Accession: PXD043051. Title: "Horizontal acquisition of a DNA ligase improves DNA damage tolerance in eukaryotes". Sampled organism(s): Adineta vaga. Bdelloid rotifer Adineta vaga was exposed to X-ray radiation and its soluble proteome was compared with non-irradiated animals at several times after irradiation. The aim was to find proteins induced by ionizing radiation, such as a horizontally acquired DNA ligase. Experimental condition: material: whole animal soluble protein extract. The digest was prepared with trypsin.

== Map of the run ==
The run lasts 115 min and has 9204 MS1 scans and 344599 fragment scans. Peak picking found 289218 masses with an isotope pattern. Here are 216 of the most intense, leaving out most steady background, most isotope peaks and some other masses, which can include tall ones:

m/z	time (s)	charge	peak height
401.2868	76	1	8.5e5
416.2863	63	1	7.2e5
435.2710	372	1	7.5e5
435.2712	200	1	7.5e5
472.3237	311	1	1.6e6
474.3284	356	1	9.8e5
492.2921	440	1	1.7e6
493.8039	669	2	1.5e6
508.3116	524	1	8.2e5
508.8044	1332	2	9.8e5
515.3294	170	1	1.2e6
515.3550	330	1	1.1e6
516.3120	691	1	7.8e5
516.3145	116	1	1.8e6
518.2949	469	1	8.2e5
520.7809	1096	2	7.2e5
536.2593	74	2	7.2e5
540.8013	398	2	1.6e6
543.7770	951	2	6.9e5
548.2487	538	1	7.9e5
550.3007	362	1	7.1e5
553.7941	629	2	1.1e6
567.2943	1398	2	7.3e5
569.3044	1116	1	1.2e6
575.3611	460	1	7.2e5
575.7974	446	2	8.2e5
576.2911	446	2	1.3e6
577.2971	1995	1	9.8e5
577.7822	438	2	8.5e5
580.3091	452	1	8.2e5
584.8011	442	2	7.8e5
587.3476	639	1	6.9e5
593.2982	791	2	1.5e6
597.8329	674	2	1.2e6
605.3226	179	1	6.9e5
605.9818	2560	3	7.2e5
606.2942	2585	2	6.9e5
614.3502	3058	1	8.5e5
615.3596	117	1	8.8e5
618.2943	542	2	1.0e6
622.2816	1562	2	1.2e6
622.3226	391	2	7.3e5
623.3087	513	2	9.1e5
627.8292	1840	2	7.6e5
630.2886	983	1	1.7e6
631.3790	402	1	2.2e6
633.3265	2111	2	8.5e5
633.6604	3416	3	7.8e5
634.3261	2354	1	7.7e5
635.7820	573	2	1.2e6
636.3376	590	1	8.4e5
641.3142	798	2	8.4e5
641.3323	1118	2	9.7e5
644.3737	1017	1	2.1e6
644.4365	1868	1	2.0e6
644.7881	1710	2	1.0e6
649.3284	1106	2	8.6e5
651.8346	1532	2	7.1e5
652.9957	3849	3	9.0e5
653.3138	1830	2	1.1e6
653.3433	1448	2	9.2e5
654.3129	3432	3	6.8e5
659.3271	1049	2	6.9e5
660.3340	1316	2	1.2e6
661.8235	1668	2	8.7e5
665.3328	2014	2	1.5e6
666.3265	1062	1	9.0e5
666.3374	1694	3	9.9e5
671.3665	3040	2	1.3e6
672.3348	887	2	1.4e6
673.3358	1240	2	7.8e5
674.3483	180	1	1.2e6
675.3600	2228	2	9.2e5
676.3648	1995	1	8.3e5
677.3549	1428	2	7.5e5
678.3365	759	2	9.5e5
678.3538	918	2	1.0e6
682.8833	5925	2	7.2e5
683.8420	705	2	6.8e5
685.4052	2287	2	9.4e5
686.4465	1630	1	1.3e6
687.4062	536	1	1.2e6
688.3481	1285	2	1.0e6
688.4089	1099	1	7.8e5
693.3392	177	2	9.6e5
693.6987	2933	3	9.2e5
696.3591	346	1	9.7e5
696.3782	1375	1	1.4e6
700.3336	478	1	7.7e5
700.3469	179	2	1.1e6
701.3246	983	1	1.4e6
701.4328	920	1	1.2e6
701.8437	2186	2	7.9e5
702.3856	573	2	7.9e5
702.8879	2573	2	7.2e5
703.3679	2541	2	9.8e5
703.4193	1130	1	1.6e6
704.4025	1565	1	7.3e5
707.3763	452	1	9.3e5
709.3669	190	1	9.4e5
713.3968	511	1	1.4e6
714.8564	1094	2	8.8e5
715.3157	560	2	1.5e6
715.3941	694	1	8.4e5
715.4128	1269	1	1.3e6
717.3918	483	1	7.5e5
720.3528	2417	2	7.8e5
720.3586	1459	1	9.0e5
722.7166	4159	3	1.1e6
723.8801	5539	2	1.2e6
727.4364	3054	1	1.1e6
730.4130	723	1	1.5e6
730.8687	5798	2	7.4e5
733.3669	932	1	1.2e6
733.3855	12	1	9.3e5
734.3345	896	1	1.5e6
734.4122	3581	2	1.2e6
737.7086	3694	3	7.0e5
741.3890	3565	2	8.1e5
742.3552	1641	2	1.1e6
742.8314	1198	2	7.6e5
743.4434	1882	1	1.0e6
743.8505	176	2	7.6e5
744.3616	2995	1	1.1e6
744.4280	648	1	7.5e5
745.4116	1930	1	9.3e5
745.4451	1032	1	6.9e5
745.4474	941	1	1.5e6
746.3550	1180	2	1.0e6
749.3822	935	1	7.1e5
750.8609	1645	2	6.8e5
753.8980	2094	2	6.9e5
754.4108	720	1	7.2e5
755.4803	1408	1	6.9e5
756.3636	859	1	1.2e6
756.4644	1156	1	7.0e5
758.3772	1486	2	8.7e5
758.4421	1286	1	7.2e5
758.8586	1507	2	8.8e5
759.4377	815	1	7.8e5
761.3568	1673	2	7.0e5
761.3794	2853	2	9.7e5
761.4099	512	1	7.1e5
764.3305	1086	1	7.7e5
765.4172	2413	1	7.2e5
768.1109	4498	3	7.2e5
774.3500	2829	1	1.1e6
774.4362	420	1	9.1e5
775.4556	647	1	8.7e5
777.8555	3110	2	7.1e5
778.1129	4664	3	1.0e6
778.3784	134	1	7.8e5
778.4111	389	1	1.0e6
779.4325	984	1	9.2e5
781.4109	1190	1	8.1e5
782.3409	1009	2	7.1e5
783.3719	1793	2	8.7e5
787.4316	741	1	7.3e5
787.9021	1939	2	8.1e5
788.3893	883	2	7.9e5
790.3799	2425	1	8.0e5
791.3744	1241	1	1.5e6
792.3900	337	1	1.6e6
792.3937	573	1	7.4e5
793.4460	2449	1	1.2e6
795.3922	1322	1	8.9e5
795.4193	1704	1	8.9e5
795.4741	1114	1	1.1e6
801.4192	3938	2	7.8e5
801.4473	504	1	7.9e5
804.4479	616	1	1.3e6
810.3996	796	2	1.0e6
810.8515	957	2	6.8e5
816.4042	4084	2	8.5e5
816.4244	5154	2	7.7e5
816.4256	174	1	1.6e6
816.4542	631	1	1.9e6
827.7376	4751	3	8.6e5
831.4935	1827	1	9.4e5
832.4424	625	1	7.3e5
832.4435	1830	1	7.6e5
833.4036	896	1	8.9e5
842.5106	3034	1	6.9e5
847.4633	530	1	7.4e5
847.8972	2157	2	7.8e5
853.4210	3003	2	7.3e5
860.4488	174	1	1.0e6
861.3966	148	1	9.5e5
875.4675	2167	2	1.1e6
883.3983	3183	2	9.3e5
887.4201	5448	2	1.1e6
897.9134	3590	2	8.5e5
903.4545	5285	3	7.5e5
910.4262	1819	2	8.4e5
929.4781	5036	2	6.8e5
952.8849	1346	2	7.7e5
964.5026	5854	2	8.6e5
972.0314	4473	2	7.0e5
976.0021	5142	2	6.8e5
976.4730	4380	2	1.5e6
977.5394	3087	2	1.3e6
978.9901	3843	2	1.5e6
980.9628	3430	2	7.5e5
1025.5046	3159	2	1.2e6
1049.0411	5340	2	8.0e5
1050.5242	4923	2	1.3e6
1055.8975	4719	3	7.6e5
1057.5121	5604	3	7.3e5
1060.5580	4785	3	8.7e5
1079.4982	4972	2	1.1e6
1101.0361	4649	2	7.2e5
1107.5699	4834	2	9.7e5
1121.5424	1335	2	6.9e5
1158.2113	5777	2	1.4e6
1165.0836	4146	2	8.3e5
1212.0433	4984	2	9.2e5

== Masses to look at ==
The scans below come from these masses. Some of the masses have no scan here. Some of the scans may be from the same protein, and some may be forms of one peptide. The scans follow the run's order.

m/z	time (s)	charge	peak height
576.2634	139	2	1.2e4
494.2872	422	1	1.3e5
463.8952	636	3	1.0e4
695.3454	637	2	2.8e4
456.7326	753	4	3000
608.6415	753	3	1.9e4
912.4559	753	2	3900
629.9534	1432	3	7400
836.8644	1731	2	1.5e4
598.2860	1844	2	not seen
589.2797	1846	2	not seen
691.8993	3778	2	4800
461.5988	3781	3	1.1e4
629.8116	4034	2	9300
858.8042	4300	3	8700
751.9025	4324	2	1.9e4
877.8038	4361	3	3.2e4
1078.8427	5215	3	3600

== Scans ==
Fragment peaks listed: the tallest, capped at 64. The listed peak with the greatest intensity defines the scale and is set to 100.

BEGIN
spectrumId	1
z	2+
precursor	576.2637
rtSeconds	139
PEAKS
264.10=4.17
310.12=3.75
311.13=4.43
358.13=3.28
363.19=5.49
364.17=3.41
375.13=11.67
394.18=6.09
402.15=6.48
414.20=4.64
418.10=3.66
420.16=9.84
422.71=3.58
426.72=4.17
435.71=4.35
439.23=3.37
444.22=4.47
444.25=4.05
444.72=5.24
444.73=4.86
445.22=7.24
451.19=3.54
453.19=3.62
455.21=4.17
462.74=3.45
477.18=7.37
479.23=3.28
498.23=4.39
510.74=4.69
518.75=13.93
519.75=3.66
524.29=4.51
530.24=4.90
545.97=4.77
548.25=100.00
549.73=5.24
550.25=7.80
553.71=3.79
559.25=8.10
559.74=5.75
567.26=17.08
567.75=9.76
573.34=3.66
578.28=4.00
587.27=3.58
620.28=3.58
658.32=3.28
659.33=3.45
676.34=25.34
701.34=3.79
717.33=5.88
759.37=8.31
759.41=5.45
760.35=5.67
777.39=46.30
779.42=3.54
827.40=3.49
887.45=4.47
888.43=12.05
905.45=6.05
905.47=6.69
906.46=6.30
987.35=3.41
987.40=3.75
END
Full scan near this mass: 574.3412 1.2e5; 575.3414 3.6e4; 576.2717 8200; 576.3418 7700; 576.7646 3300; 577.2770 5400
Interpretation: DMQTKPGC(+57.02)SK (very high)
From: Uncharacterized protein (XAT740_LOCUS42966, A0A815X1S4, Adineta ricciae)
Peak identities:
y5: 548.25
y6: 676.34
y7: 777.39
y8: 905.45
y9^2: 518.75
b3: 375.13
y5-18: 530.24
y6-18: 658.32
y7-17: 760.35
y8-18: 887.45
y8-17: 888.43
y8-18^2: 444.22
y8-17^2: 444.72
b8-17^2: 451.19
b9-18: 987.40
precursor-18^2: 567.26
precursor-17^2: 567.75
y8 iso1: 906.46

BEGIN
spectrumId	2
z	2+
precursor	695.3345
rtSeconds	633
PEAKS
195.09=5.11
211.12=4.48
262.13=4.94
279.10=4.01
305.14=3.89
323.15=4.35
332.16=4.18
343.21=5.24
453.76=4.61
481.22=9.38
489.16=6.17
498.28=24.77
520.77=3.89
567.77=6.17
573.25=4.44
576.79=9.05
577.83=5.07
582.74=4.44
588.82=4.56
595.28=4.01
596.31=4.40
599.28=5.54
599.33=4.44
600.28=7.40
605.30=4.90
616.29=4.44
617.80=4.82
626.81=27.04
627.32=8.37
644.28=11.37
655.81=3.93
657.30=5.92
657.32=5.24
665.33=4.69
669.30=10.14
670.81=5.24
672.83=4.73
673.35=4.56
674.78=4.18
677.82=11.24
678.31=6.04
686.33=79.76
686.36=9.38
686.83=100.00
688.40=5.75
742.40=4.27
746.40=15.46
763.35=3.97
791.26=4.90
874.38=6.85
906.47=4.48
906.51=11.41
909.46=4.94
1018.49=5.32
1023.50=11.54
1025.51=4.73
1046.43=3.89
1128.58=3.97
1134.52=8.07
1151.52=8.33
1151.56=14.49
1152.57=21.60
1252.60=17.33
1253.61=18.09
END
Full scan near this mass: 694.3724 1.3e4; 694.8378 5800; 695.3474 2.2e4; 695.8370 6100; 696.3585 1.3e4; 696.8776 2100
Interpretation: unknown

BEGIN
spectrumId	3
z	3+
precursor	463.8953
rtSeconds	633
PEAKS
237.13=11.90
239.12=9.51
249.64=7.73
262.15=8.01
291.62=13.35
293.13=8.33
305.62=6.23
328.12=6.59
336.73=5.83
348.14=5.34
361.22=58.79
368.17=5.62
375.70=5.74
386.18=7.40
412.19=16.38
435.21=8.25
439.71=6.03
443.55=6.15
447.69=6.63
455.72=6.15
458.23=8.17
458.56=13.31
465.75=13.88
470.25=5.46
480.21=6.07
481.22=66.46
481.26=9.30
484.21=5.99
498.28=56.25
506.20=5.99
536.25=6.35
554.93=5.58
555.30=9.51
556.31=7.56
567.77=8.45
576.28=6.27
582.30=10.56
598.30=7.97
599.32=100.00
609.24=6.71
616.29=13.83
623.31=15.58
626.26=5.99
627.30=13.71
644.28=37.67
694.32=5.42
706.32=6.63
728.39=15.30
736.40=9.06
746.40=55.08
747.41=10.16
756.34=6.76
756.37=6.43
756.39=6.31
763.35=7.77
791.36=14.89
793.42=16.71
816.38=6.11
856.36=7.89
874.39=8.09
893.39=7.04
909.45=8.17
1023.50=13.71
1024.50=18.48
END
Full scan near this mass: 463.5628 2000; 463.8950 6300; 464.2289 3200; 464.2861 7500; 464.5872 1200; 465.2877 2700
Interpretation: no confident match

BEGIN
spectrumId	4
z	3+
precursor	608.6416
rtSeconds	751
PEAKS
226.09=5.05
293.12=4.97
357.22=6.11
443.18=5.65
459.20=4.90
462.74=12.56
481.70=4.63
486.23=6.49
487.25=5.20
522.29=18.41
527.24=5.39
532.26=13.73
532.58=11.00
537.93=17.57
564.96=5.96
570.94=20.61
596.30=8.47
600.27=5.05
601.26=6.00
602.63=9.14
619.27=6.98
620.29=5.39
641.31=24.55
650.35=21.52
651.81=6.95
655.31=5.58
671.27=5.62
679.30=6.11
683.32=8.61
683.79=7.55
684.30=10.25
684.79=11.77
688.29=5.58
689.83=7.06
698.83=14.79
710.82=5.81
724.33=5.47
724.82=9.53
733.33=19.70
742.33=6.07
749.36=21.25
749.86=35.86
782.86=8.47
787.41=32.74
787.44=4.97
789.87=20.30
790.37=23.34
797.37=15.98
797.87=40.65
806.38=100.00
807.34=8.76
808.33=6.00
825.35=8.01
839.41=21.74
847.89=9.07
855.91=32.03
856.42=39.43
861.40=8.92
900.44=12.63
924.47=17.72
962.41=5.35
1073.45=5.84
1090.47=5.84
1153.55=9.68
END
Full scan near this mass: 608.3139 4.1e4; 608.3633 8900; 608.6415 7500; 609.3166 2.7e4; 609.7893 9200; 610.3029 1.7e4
Interpretation: LVNTDKNDHHQFEVK (very high)
From: Uncharacterized protein (EDS130_LOCUS14312, A0A814FSG9, Adineta ricciae)
Peak identities:
y4: 522.29
y5: 650.35
y6: 787.41
y7: 924.47
y7^2: 462.74
y9: 1153.55
y10^2: 641.31
y11^2: 698.83
y12^2: 749.36
y13^2: 806.38
y13^3: 537.93
y14^2: 855.91
y14^3: 570.94
b8: 900.44
b11^2: 651.81
b13^2: 789.87
b14^2: 839.41
y3-18: 357.22
y11-18^2: 689.83
y13-18^2: 797.37
y13-17^2: 797.87
precursor-18^3: 602.63
y12^2 iso1: 749.86
b13^2 iso1: 790.37
y14^2 iso1: 856.42

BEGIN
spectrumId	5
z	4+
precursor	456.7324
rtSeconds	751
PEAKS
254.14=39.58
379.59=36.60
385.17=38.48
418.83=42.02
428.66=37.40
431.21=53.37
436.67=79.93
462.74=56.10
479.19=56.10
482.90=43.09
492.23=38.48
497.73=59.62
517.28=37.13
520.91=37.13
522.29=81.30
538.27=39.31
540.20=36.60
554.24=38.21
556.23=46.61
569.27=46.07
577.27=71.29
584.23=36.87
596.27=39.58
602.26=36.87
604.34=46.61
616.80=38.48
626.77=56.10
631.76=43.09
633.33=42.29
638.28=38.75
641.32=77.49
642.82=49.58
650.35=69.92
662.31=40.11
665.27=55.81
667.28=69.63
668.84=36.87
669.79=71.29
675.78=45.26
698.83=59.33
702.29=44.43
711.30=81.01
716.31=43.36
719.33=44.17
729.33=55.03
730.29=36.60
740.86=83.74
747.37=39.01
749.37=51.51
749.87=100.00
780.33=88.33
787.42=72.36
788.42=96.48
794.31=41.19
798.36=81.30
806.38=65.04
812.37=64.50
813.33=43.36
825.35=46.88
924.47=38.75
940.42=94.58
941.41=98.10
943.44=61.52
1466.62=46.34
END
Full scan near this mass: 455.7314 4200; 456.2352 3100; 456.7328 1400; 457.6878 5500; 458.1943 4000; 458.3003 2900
Same neutral mass as scan 4, at another charge and at about the same time. Recurring here: scan 4's y5, y6, y7, y7^2, y10^2, y11^2, y12^2 and y13^2.
Interpretation: LVNTDKNDHHQFEVK (very high)
From: Uncharacterized protein (EDS130_LOCUS14312, A0A814FSG9, Adineta ricciae)
Peak identities:
y4: 522.29
y5: 650.35
y6: 787.42
y7: 924.47
y7^2: 462.74
y9^2: 577.27
y10^2: 641.32
y11^2: 698.83
y12^2: 749.37
y13^2: 806.38
y5-17: 633.33
y12-17^2: 740.86
b11-18^2: 642.82

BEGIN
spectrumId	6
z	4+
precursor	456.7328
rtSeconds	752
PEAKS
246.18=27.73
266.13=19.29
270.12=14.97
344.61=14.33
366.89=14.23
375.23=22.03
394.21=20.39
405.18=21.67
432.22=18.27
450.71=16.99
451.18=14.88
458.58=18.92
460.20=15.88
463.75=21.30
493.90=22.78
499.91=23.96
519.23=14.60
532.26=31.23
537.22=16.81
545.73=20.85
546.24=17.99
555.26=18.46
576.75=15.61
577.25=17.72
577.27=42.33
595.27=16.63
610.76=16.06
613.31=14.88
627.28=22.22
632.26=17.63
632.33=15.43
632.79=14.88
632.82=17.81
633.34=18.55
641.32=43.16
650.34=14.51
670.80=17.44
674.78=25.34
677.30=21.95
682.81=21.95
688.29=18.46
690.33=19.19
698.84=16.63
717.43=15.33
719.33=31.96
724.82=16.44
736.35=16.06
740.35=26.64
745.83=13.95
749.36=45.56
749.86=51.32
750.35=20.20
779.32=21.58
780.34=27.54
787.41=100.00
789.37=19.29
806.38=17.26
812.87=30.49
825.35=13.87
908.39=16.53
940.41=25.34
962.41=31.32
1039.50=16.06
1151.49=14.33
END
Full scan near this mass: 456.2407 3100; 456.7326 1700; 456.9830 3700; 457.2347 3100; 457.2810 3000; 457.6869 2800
Same neutral mass as scan 4, in a different charge state and at about the same time. Recurring here: scan 4's y6, y10^2, y11^2, y12^2 and y13^2.
Interpretation: LVNTDKNDHHQFEVK (very high)
From: Uncharacterized protein (EDS130_LOCUS14312, A0A814FSG9, Adineta ricciae)
Peak identities:
y2: 246.18
y3: 375.23
y6: 787.41
y6^2: 394.21
y8: 1039.50
y9^2: 577.27
y10^2: 641.32
y11^2: 698.84
y12^2: 749.36
y12^3: 499.91
y13^2: 806.38
y10-17^2: 632.82
y11-17^2: 690.33
y12-18^2: 740.35
y12^2 iso1: 749.86

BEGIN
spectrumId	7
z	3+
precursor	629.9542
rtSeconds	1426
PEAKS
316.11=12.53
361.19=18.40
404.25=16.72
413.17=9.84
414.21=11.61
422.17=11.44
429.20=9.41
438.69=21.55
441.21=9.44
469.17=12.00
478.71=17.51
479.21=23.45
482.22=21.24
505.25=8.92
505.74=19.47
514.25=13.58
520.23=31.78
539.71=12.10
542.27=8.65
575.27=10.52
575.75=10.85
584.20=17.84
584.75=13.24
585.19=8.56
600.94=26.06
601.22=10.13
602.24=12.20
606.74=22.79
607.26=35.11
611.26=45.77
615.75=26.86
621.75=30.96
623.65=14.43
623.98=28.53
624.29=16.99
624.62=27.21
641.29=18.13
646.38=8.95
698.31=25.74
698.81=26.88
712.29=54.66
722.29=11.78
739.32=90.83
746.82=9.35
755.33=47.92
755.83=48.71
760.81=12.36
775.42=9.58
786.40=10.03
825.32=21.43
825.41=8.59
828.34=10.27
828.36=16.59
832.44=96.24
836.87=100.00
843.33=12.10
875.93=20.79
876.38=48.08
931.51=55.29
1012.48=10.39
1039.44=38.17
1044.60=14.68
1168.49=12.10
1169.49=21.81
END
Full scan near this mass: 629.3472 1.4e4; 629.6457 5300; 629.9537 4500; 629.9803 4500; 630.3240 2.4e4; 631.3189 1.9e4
Interpretation: SKYNNLEYHQEC(+57.02)FR (very high)
From: LIM zinc-binding domain-containing protein (EDS130_LOCUS11130, A0A814BD71, Adineta ricciae)
Peak identities:
y3: 482.22
y4: 611.26
y5: 739.32
y6: 876.38
y6^2: 438.69
y7: 1039.44
y7^2: 520.23
y8: 1168.49
y8^2: 584.75
y9^2: 641.29
y10^2: 698.31
y11^2: 755.33
y12^2: 836.87
y13^3: 600.94
b8: 1012.48
b9^2: 575.27
y5-17: 722.29
y8-18^2: 575.75
y11-17^2: 746.82
y12-17^2: 828.34
b3-18: 361.19
y10^2 iso1: 698.81
y11^2 iso1: 755.83

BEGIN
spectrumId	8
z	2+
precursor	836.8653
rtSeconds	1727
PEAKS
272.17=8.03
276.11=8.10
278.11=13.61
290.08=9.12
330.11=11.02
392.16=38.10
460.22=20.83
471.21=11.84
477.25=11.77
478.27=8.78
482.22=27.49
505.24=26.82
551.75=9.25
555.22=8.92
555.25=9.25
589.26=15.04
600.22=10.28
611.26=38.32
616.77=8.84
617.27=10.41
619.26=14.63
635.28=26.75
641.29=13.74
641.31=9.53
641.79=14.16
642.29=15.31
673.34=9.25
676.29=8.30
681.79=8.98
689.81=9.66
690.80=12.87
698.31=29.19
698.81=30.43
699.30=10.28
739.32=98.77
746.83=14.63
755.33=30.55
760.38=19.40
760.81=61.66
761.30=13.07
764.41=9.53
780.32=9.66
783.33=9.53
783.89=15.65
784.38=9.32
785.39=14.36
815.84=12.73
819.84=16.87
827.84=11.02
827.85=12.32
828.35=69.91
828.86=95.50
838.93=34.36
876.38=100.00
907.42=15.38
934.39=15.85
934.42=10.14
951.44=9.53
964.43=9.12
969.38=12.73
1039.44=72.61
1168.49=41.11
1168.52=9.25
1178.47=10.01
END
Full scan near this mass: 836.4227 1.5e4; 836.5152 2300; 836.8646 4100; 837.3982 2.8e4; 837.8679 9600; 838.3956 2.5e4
Relative to scan 7, this peptide measures about 215.12 Da lighter. The peaks in common include scan 7's y4, y5, y6, y7, y8, y9^2, y10^2 and y11^2.
Interpretation: YNNLEYHQEC(+57.02)FR (very high)
From: LIM zinc-binding domain-containing protein (EDS130_LOCUS11130, A0A814BD71, Adineta ricciae)
Peak identities:
y3: 482.22
y4: 611.26
y5: 739.32
y6: 876.38
y7: 1039.44
y8: 1168.49
y9^2: 641.29
y10^2: 698.31
y11^2: 755.33
b2: 278.11
b3: 392.16
b4: 505.24
b7: 934.42
y10-17^2: 689.81
y11-17^2: 746.83
b6-17: 780.32
a4: 477.25
precursor-18^2: 827.85
precursor-17^2: 828.35
int. EC(+57.02): 290.08
y9^2 iso1: 641.79
y9^2 iso2: 642.29
precursor-17^2 iso1: 828.86

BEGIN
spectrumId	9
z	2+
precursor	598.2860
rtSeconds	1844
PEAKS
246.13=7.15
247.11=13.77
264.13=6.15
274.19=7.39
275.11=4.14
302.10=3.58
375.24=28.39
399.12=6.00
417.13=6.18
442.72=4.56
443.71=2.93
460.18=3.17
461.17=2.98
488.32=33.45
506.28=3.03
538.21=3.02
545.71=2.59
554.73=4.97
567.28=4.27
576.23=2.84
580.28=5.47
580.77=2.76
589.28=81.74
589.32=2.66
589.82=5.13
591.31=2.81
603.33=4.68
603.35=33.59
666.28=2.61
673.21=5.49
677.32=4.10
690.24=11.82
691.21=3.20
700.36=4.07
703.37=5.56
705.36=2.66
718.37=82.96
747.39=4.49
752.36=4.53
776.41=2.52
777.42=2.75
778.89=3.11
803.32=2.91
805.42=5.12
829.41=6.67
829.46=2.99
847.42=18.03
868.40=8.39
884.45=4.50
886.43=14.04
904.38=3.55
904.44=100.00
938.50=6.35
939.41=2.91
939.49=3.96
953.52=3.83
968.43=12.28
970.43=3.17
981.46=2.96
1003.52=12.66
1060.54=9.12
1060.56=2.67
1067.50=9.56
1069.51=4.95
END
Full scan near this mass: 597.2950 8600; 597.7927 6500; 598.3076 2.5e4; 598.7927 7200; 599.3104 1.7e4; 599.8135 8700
Interpretation: QYGEDDITVR (very high)
From: Uncharacterized protein (XAT740_LOCUS42966, A0A815X1S4, Adineta ricciae)
Peak identities:
y2: 274.19
y3: 375.24
y4: 488.32
y5: 603.35
y6: 718.37
y7: 847.42
y8: 904.44
y9: 1067.50
y6-18: 700.36
y7-18: 829.41
y8-18: 886.43
y8-18^2: 443.71
b2-17: 275.11
b4-18: 460.18
b4-17: 461.17
b6-18: 690.24
b7-18: 803.32
a2: 264.13
precursor-18^2: 589.28
int. GED: 302.10
int. GEDD: 417.13

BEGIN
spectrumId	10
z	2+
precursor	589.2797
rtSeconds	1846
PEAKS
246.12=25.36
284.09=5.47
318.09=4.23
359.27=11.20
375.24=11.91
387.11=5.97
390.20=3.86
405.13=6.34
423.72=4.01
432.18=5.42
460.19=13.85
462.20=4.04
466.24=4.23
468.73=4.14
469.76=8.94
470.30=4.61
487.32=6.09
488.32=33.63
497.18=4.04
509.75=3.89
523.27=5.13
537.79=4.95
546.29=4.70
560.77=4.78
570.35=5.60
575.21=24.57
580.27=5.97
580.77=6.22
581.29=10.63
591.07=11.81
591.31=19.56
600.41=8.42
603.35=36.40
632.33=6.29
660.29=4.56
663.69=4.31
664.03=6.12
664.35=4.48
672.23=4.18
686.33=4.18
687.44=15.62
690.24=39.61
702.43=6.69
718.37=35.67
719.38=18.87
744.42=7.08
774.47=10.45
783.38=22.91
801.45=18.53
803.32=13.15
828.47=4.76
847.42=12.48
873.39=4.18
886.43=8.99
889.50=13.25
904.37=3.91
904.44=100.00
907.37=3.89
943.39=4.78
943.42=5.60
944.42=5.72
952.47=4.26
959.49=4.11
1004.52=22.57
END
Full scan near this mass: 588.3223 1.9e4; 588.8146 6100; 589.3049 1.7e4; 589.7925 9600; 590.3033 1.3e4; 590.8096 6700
Interpretation: unassigned

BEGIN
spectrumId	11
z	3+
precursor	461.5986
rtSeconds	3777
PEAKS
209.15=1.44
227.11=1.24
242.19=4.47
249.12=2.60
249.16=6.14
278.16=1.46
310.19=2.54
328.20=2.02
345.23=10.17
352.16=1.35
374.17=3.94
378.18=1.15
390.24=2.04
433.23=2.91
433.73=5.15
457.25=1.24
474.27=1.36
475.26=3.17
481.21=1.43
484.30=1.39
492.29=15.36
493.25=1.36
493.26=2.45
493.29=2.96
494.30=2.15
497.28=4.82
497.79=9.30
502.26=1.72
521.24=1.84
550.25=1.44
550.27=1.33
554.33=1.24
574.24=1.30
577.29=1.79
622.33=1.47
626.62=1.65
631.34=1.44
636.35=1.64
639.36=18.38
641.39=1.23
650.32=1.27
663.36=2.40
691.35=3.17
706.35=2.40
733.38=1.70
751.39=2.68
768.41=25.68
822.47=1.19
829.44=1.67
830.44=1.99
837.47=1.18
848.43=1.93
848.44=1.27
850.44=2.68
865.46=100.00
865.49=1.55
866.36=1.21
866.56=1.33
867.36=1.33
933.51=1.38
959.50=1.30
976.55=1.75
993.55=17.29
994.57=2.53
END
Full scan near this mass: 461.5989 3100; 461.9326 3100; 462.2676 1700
Interpretation: IYIKPEFFGIR (very high)
From: Uncharacterized protein (XAT740_LOCUS42966, A0A815X1S4, Adineta ricciae)
Peak identities:
y3: 345.23
y4: 492.29
y5: 639.36
y6: 768.41
y7: 865.46
y7^2: 433.23
y8: 993.55
y8^2: 497.28
b3: 390.24
y3-17: 328.20
y4-17: 475.26
y7-17: 848.43
a2: 249.16
int. PE: 227.11
int. IK: 242.19
int. PEF: 374.17
int. EFFG: 481.21
int. PEFF: 521.24
int. PEFFGI: 691.35

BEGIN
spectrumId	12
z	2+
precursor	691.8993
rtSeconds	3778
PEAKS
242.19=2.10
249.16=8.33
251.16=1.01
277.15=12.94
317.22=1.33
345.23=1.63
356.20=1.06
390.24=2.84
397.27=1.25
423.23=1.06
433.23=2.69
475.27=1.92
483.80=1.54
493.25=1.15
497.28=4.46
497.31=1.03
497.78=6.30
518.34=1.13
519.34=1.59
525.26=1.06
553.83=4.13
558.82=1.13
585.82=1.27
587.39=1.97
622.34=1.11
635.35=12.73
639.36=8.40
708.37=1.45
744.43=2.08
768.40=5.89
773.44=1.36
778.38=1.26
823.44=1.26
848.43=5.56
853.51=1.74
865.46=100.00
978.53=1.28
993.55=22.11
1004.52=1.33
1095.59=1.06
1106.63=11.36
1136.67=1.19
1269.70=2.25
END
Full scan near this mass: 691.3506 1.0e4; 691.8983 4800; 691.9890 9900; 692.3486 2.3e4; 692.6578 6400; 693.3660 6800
Same neutral mass as scan 11, in a different charge state and at about the same time. Shared peaks include that scan's b3, y3, y5, y6, y7, y7^2, y8 and y8^2.
Interpretation: IYIKPEFFGIR (very high)
From: Uncharacterized protein (XAT740_LOCUS42966, A0A815X1S4, Adineta ricciae)
Peak identities:
y3: 345.23
y5: 639.36
y6: 768.40
y7: 865.46
y7^2: 433.23
y8: 993.55
y8^2: 497.28
y9: 1106.63
y9^2: 553.83
y10: 1269.70
y10^2: 635.35
b2: 277.15
b3: 390.24
b4: 518.34
b6: 744.43
b9: 1095.59
y4-17: 475.27
y5-17: 622.34
y7-17: 848.43
a2: 249.16
int. IK: 242.19

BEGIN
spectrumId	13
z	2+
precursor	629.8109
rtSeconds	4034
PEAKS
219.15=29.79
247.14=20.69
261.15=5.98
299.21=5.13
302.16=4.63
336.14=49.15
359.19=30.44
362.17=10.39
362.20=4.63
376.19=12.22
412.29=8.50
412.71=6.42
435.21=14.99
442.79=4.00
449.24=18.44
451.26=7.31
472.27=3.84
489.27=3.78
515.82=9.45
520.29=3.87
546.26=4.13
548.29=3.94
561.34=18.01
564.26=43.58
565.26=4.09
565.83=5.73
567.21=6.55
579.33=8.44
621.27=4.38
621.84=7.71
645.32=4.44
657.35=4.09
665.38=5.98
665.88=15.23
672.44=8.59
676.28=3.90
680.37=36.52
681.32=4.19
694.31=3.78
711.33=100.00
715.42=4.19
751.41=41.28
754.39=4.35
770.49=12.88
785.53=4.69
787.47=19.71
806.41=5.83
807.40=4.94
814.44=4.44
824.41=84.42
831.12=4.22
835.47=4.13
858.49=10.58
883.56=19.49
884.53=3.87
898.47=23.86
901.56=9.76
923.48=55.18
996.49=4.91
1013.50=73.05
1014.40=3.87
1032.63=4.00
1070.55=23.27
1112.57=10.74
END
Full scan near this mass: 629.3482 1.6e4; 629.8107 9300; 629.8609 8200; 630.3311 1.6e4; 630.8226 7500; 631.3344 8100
Interpretation: GMFVIFDSTNK (very high)
From: a variant or close relative of Uncharacterized protein (XAT740_LOCUS42966, A0A815X1S4, Adineta ricciae)
Peak identities:
y2: 261.15
y3: 362.20
y4: 449.24
y5: 564.26
y6: 711.33
y7: 824.41
y7^2: 412.71
y8: 923.48
y9: 1070.55
b3: 336.14
b4: 435.21
b5: 548.29
y5-18: 546.26
y6-17: 694.31
y7-18: 806.41
y7-17: 807.40
int. FV-28: 219.15
int. FV: 247.14
int. IFD: 376.19

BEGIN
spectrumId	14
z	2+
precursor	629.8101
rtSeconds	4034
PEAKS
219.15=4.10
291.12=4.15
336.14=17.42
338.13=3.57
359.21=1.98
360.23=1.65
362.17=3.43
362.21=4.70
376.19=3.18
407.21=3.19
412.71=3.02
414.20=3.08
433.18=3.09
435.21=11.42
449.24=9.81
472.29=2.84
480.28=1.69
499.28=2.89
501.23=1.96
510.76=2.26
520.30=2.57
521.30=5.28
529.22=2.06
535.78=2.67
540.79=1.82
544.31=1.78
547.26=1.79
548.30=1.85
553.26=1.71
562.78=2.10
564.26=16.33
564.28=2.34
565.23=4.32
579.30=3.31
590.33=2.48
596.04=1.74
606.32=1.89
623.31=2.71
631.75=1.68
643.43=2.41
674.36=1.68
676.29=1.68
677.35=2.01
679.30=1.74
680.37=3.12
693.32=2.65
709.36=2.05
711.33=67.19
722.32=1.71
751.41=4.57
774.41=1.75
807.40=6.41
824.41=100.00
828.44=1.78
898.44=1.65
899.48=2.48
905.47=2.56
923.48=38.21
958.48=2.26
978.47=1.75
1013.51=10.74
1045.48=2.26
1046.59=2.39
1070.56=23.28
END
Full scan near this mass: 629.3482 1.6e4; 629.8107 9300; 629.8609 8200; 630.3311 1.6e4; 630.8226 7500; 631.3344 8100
Same precursor as scan 13 and at about the same time. Shared peaks include scan 13's y3, y4, y5, y6, y7, y7^2, y8 and y9.
Interpretation: GMFVIFDSTNK (very high)
From: a variant or close relative of Uncharacterized protein (XAT740_LOCUS42966, A0A815X1S4, Adineta ricciae)
Peak identities:
y3: 362.21
y4: 449.24
y5: 564.26
y6: 711.33
y7: 824.41
y7^2: 412.71
y8: 923.48
y9: 1070.56
y9^2: 535.78
b3: 336.14
b4: 435.21
y6-18: 693.32
y7-17: 807.40
y8-18: 905.47
b6-18: 677.35
a4: 407.21
int. FVI: 360.23
int. IFD: 376.19

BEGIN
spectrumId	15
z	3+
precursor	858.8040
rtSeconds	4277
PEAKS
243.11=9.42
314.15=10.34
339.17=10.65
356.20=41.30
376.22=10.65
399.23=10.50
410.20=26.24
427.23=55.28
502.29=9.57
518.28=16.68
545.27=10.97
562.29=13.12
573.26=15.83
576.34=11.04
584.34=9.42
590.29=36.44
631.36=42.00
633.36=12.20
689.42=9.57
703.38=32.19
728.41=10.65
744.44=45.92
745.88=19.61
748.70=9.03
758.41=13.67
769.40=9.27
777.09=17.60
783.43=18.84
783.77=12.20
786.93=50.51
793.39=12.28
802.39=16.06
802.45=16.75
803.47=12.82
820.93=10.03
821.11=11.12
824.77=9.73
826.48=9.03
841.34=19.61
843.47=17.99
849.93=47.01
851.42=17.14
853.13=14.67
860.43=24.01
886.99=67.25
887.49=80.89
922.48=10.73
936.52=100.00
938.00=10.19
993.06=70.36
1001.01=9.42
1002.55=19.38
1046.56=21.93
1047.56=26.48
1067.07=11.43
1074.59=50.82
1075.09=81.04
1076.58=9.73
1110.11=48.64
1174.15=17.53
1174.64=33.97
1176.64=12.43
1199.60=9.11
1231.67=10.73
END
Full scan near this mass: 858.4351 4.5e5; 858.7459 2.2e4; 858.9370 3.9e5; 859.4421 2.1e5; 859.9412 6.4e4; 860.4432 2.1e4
Interpretation: LNQAYIVSIGINQKPEMLVGATSK (high)
From: Profilin (EDS130_LOCUS17908, A0A814L6U8, Adineta ricciae)
Peak identities:
y14^2: 758.41
y15^2: 786.93
y16^2: 843.47
y17^2: 886.99
y18^2: 936.52
y19^2: 993.06
y20^2: 1074.59
y21^2: 1110.11
y22^2: 1174.15
y23^3: 821.11
b3: 356.20
b4: 427.23
b5: 590.29
b6: 703.38
b7: 802.45
b3-17: 339.17
b4-17: 410.20
b5-17: 573.26
b19-18^2: 1047.56
b20-17^2: 1076.58
a4: 399.23
precursor-17^3: 853.13
int. NQ: 243.11
int. NQA: 314.15
int. YIV: 376.22
y17^2 iso1: 887.49
y20^2 iso1: 1075.09
y22^2 iso1: 1174.64

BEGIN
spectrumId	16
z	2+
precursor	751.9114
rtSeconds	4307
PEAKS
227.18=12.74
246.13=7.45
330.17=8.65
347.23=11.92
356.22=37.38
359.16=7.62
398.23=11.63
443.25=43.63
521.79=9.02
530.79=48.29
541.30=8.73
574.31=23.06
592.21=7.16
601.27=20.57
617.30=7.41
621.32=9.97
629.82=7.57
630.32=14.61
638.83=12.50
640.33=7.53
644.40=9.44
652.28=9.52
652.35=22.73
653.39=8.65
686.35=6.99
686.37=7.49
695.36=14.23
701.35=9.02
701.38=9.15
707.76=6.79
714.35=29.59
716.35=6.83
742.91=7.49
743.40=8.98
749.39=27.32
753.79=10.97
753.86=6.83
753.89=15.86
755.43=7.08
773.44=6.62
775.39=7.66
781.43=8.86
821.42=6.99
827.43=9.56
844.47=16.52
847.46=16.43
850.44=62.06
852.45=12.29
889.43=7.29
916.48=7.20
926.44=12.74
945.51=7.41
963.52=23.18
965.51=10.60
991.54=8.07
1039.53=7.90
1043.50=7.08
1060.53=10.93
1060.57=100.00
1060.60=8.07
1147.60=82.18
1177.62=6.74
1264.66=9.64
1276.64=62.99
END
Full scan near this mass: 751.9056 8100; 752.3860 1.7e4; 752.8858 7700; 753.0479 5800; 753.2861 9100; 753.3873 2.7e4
Interpretation: LLESPLTC(+57.02)ELLSK (very high)
From: Uncharacterized protein (XAT740_LOCUS42966, A0A815X1S4, Adineta ricciae)
Peak identities:
y3: 347.23
y6: 749.39
y7: 850.44
y8: 963.52
y9: 1060.57
y9^2: 530.79
y10: 1147.60
y10^2: 574.31
y11: 1276.64
y11^2: 638.83
y12^2: 695.36
b2: 227.18
b3: 356.22
b4: 443.25
b6: 653.39
b9: 1043.50
y8-18: 945.51
y9-18^2: 521.79
y11-18^2: 629.82
y11-17^2: 630.32
y12-18^2: 686.37
precursor-18^2: 742.91
precursor-17^2: 743.40
int. LES: 330.17
int. PLTC(+57.02)E: 601.27
int. PLTC(+57.02)EL: 714.35

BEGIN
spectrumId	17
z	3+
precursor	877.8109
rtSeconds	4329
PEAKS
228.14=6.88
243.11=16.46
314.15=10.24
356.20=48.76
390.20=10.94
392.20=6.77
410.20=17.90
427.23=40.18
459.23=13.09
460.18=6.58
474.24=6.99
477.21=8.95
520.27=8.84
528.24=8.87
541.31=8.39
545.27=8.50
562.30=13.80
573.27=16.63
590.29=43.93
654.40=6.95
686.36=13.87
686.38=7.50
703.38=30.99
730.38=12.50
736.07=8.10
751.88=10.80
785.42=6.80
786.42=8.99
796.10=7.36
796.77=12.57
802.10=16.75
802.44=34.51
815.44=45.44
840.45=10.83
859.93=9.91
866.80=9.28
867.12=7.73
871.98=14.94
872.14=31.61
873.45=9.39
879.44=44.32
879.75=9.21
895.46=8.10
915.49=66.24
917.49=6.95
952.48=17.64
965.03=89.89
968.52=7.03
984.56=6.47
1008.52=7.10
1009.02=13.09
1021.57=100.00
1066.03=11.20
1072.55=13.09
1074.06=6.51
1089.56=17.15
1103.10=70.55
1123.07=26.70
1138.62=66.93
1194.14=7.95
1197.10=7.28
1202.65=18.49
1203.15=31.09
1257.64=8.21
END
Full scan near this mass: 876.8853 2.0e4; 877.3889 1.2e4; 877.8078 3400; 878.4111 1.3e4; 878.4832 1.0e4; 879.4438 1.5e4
Interpretation: LNQAYIVSIGINQKPEMLVGATSK(+57.02) (very low)
From: Profilin (EDS130_LOCUS17908, A0A814L6U8, Adineta ricciae), if the peptide is right
Peak identities:
y5: 520.27
y10: 1089.56
y13^2: 730.38
y15^2: 815.44
y16^2: 871.98
y17^2: 915.49
y18^2: 965.03
y19^2: 1021.57
y20^2: 1103.10
y21^2: 1138.62
y22^2: 1202.65
y22^3: 802.10
b2: 228.14
b3: 356.20
b4: 427.23
b5: 590.29
b6: 703.38
b7: 802.44
y10-17: 1072.55
y22-17^2: 1194.14
b4-17: 410.20
b5-17: 573.27
b6-17: 686.36
b7-17: 785.42
b9-18: 984.56
a5: 562.30
precursor-17^3: 872.14
int. NQ: 243.11
int. NQA: 314.15
y22^2 iso1: 1203.15

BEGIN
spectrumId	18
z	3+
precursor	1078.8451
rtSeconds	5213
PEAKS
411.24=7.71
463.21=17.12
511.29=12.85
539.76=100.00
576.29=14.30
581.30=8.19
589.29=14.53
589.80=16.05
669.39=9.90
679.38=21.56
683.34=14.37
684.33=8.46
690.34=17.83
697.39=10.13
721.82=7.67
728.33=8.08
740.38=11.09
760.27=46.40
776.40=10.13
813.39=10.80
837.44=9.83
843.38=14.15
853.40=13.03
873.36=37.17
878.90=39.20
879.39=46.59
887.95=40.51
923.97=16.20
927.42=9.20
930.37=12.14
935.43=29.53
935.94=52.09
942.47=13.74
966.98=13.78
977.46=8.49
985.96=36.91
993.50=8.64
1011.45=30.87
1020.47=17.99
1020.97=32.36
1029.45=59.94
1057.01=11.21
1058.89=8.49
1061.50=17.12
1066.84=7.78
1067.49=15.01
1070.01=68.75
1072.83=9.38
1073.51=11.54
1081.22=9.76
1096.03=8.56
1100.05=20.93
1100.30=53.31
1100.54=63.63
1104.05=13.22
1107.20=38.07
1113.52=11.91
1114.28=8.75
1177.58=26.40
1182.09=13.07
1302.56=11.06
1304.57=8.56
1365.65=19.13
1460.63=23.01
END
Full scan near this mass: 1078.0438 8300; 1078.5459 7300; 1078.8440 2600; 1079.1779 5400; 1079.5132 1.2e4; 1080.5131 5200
Interpretation: not identified

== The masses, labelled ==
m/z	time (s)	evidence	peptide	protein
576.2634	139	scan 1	DMQTKPGC(+57.02)SK	Uncharacterized protein (A0A815X1S4)
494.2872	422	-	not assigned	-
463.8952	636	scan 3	not assigned	-
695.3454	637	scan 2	not assigned	-
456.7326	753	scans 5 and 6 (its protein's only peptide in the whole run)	LVNTDKNDHHQFEVK	Uncharacterized protein (A0A814FSG9) (rests on one peptide)
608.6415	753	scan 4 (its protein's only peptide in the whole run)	LVNTDKNDHHQFEVK	Uncharacterized protein (A0A814FSG9) (rests on one peptide)
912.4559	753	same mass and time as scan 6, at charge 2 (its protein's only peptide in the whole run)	LVNTDKNDHHQFEVK	Uncharacterized protein (A0A814FSG9) (rests on one peptide)
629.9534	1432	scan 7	SKYNNLEYHQEC(+57.02)FR	LIM zinc-binding domain-containing protein (A0A814BD71)
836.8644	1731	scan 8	YNNLEYHQEC(+57.02)FR	LIM zinc-binding domain-containing protein (A0A814BD71)
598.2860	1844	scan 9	QYGEDDITVR	Uncharacterized protein (A0A815X1S4)
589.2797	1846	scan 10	not assigned	-
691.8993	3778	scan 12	IYIKPEFFGIR	Uncharacterized protein (A0A815X1S4)
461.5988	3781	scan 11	IYIKPEFFGIR	Uncharacterized protein (A0A815X1S4)
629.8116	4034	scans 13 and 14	GMFVIFDSTNK	a variant or close relative of Uncharacterized protein (A0A815X1S4)
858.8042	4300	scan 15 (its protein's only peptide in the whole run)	LNQAYIVSIGINQKPEMLVGATSK	Profilin (A0A814L6U8) (rests on one peptide)
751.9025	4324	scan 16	LLESPLTC(+57.02)ELLSK	Uncharacterized protein (A0A815X1S4)
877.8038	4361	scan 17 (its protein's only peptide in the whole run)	LNQAYIVSIGINQKPEMLVGATSK(+57.02) (only a guess)	Profilin (A0A814L6U8), if the peptide is right (rests on one peptide)
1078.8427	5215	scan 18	not assigned	-

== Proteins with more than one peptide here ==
- Scans 1, 9, 11, 12, 13, 14 and 16: 5 peptides of Uncharacterized protein (XAT740_LOCUS42966, A0A815X1S4, Adineta ricciae) or of its close relatives.
- Scans 7 and 8: 2 peptides of LIM zinc-binding domain-containing protein (EDS130_LOCUS11130, A0A814BD71, Adineta ricciae). These scans cover residues 19-32 of its 184 residues.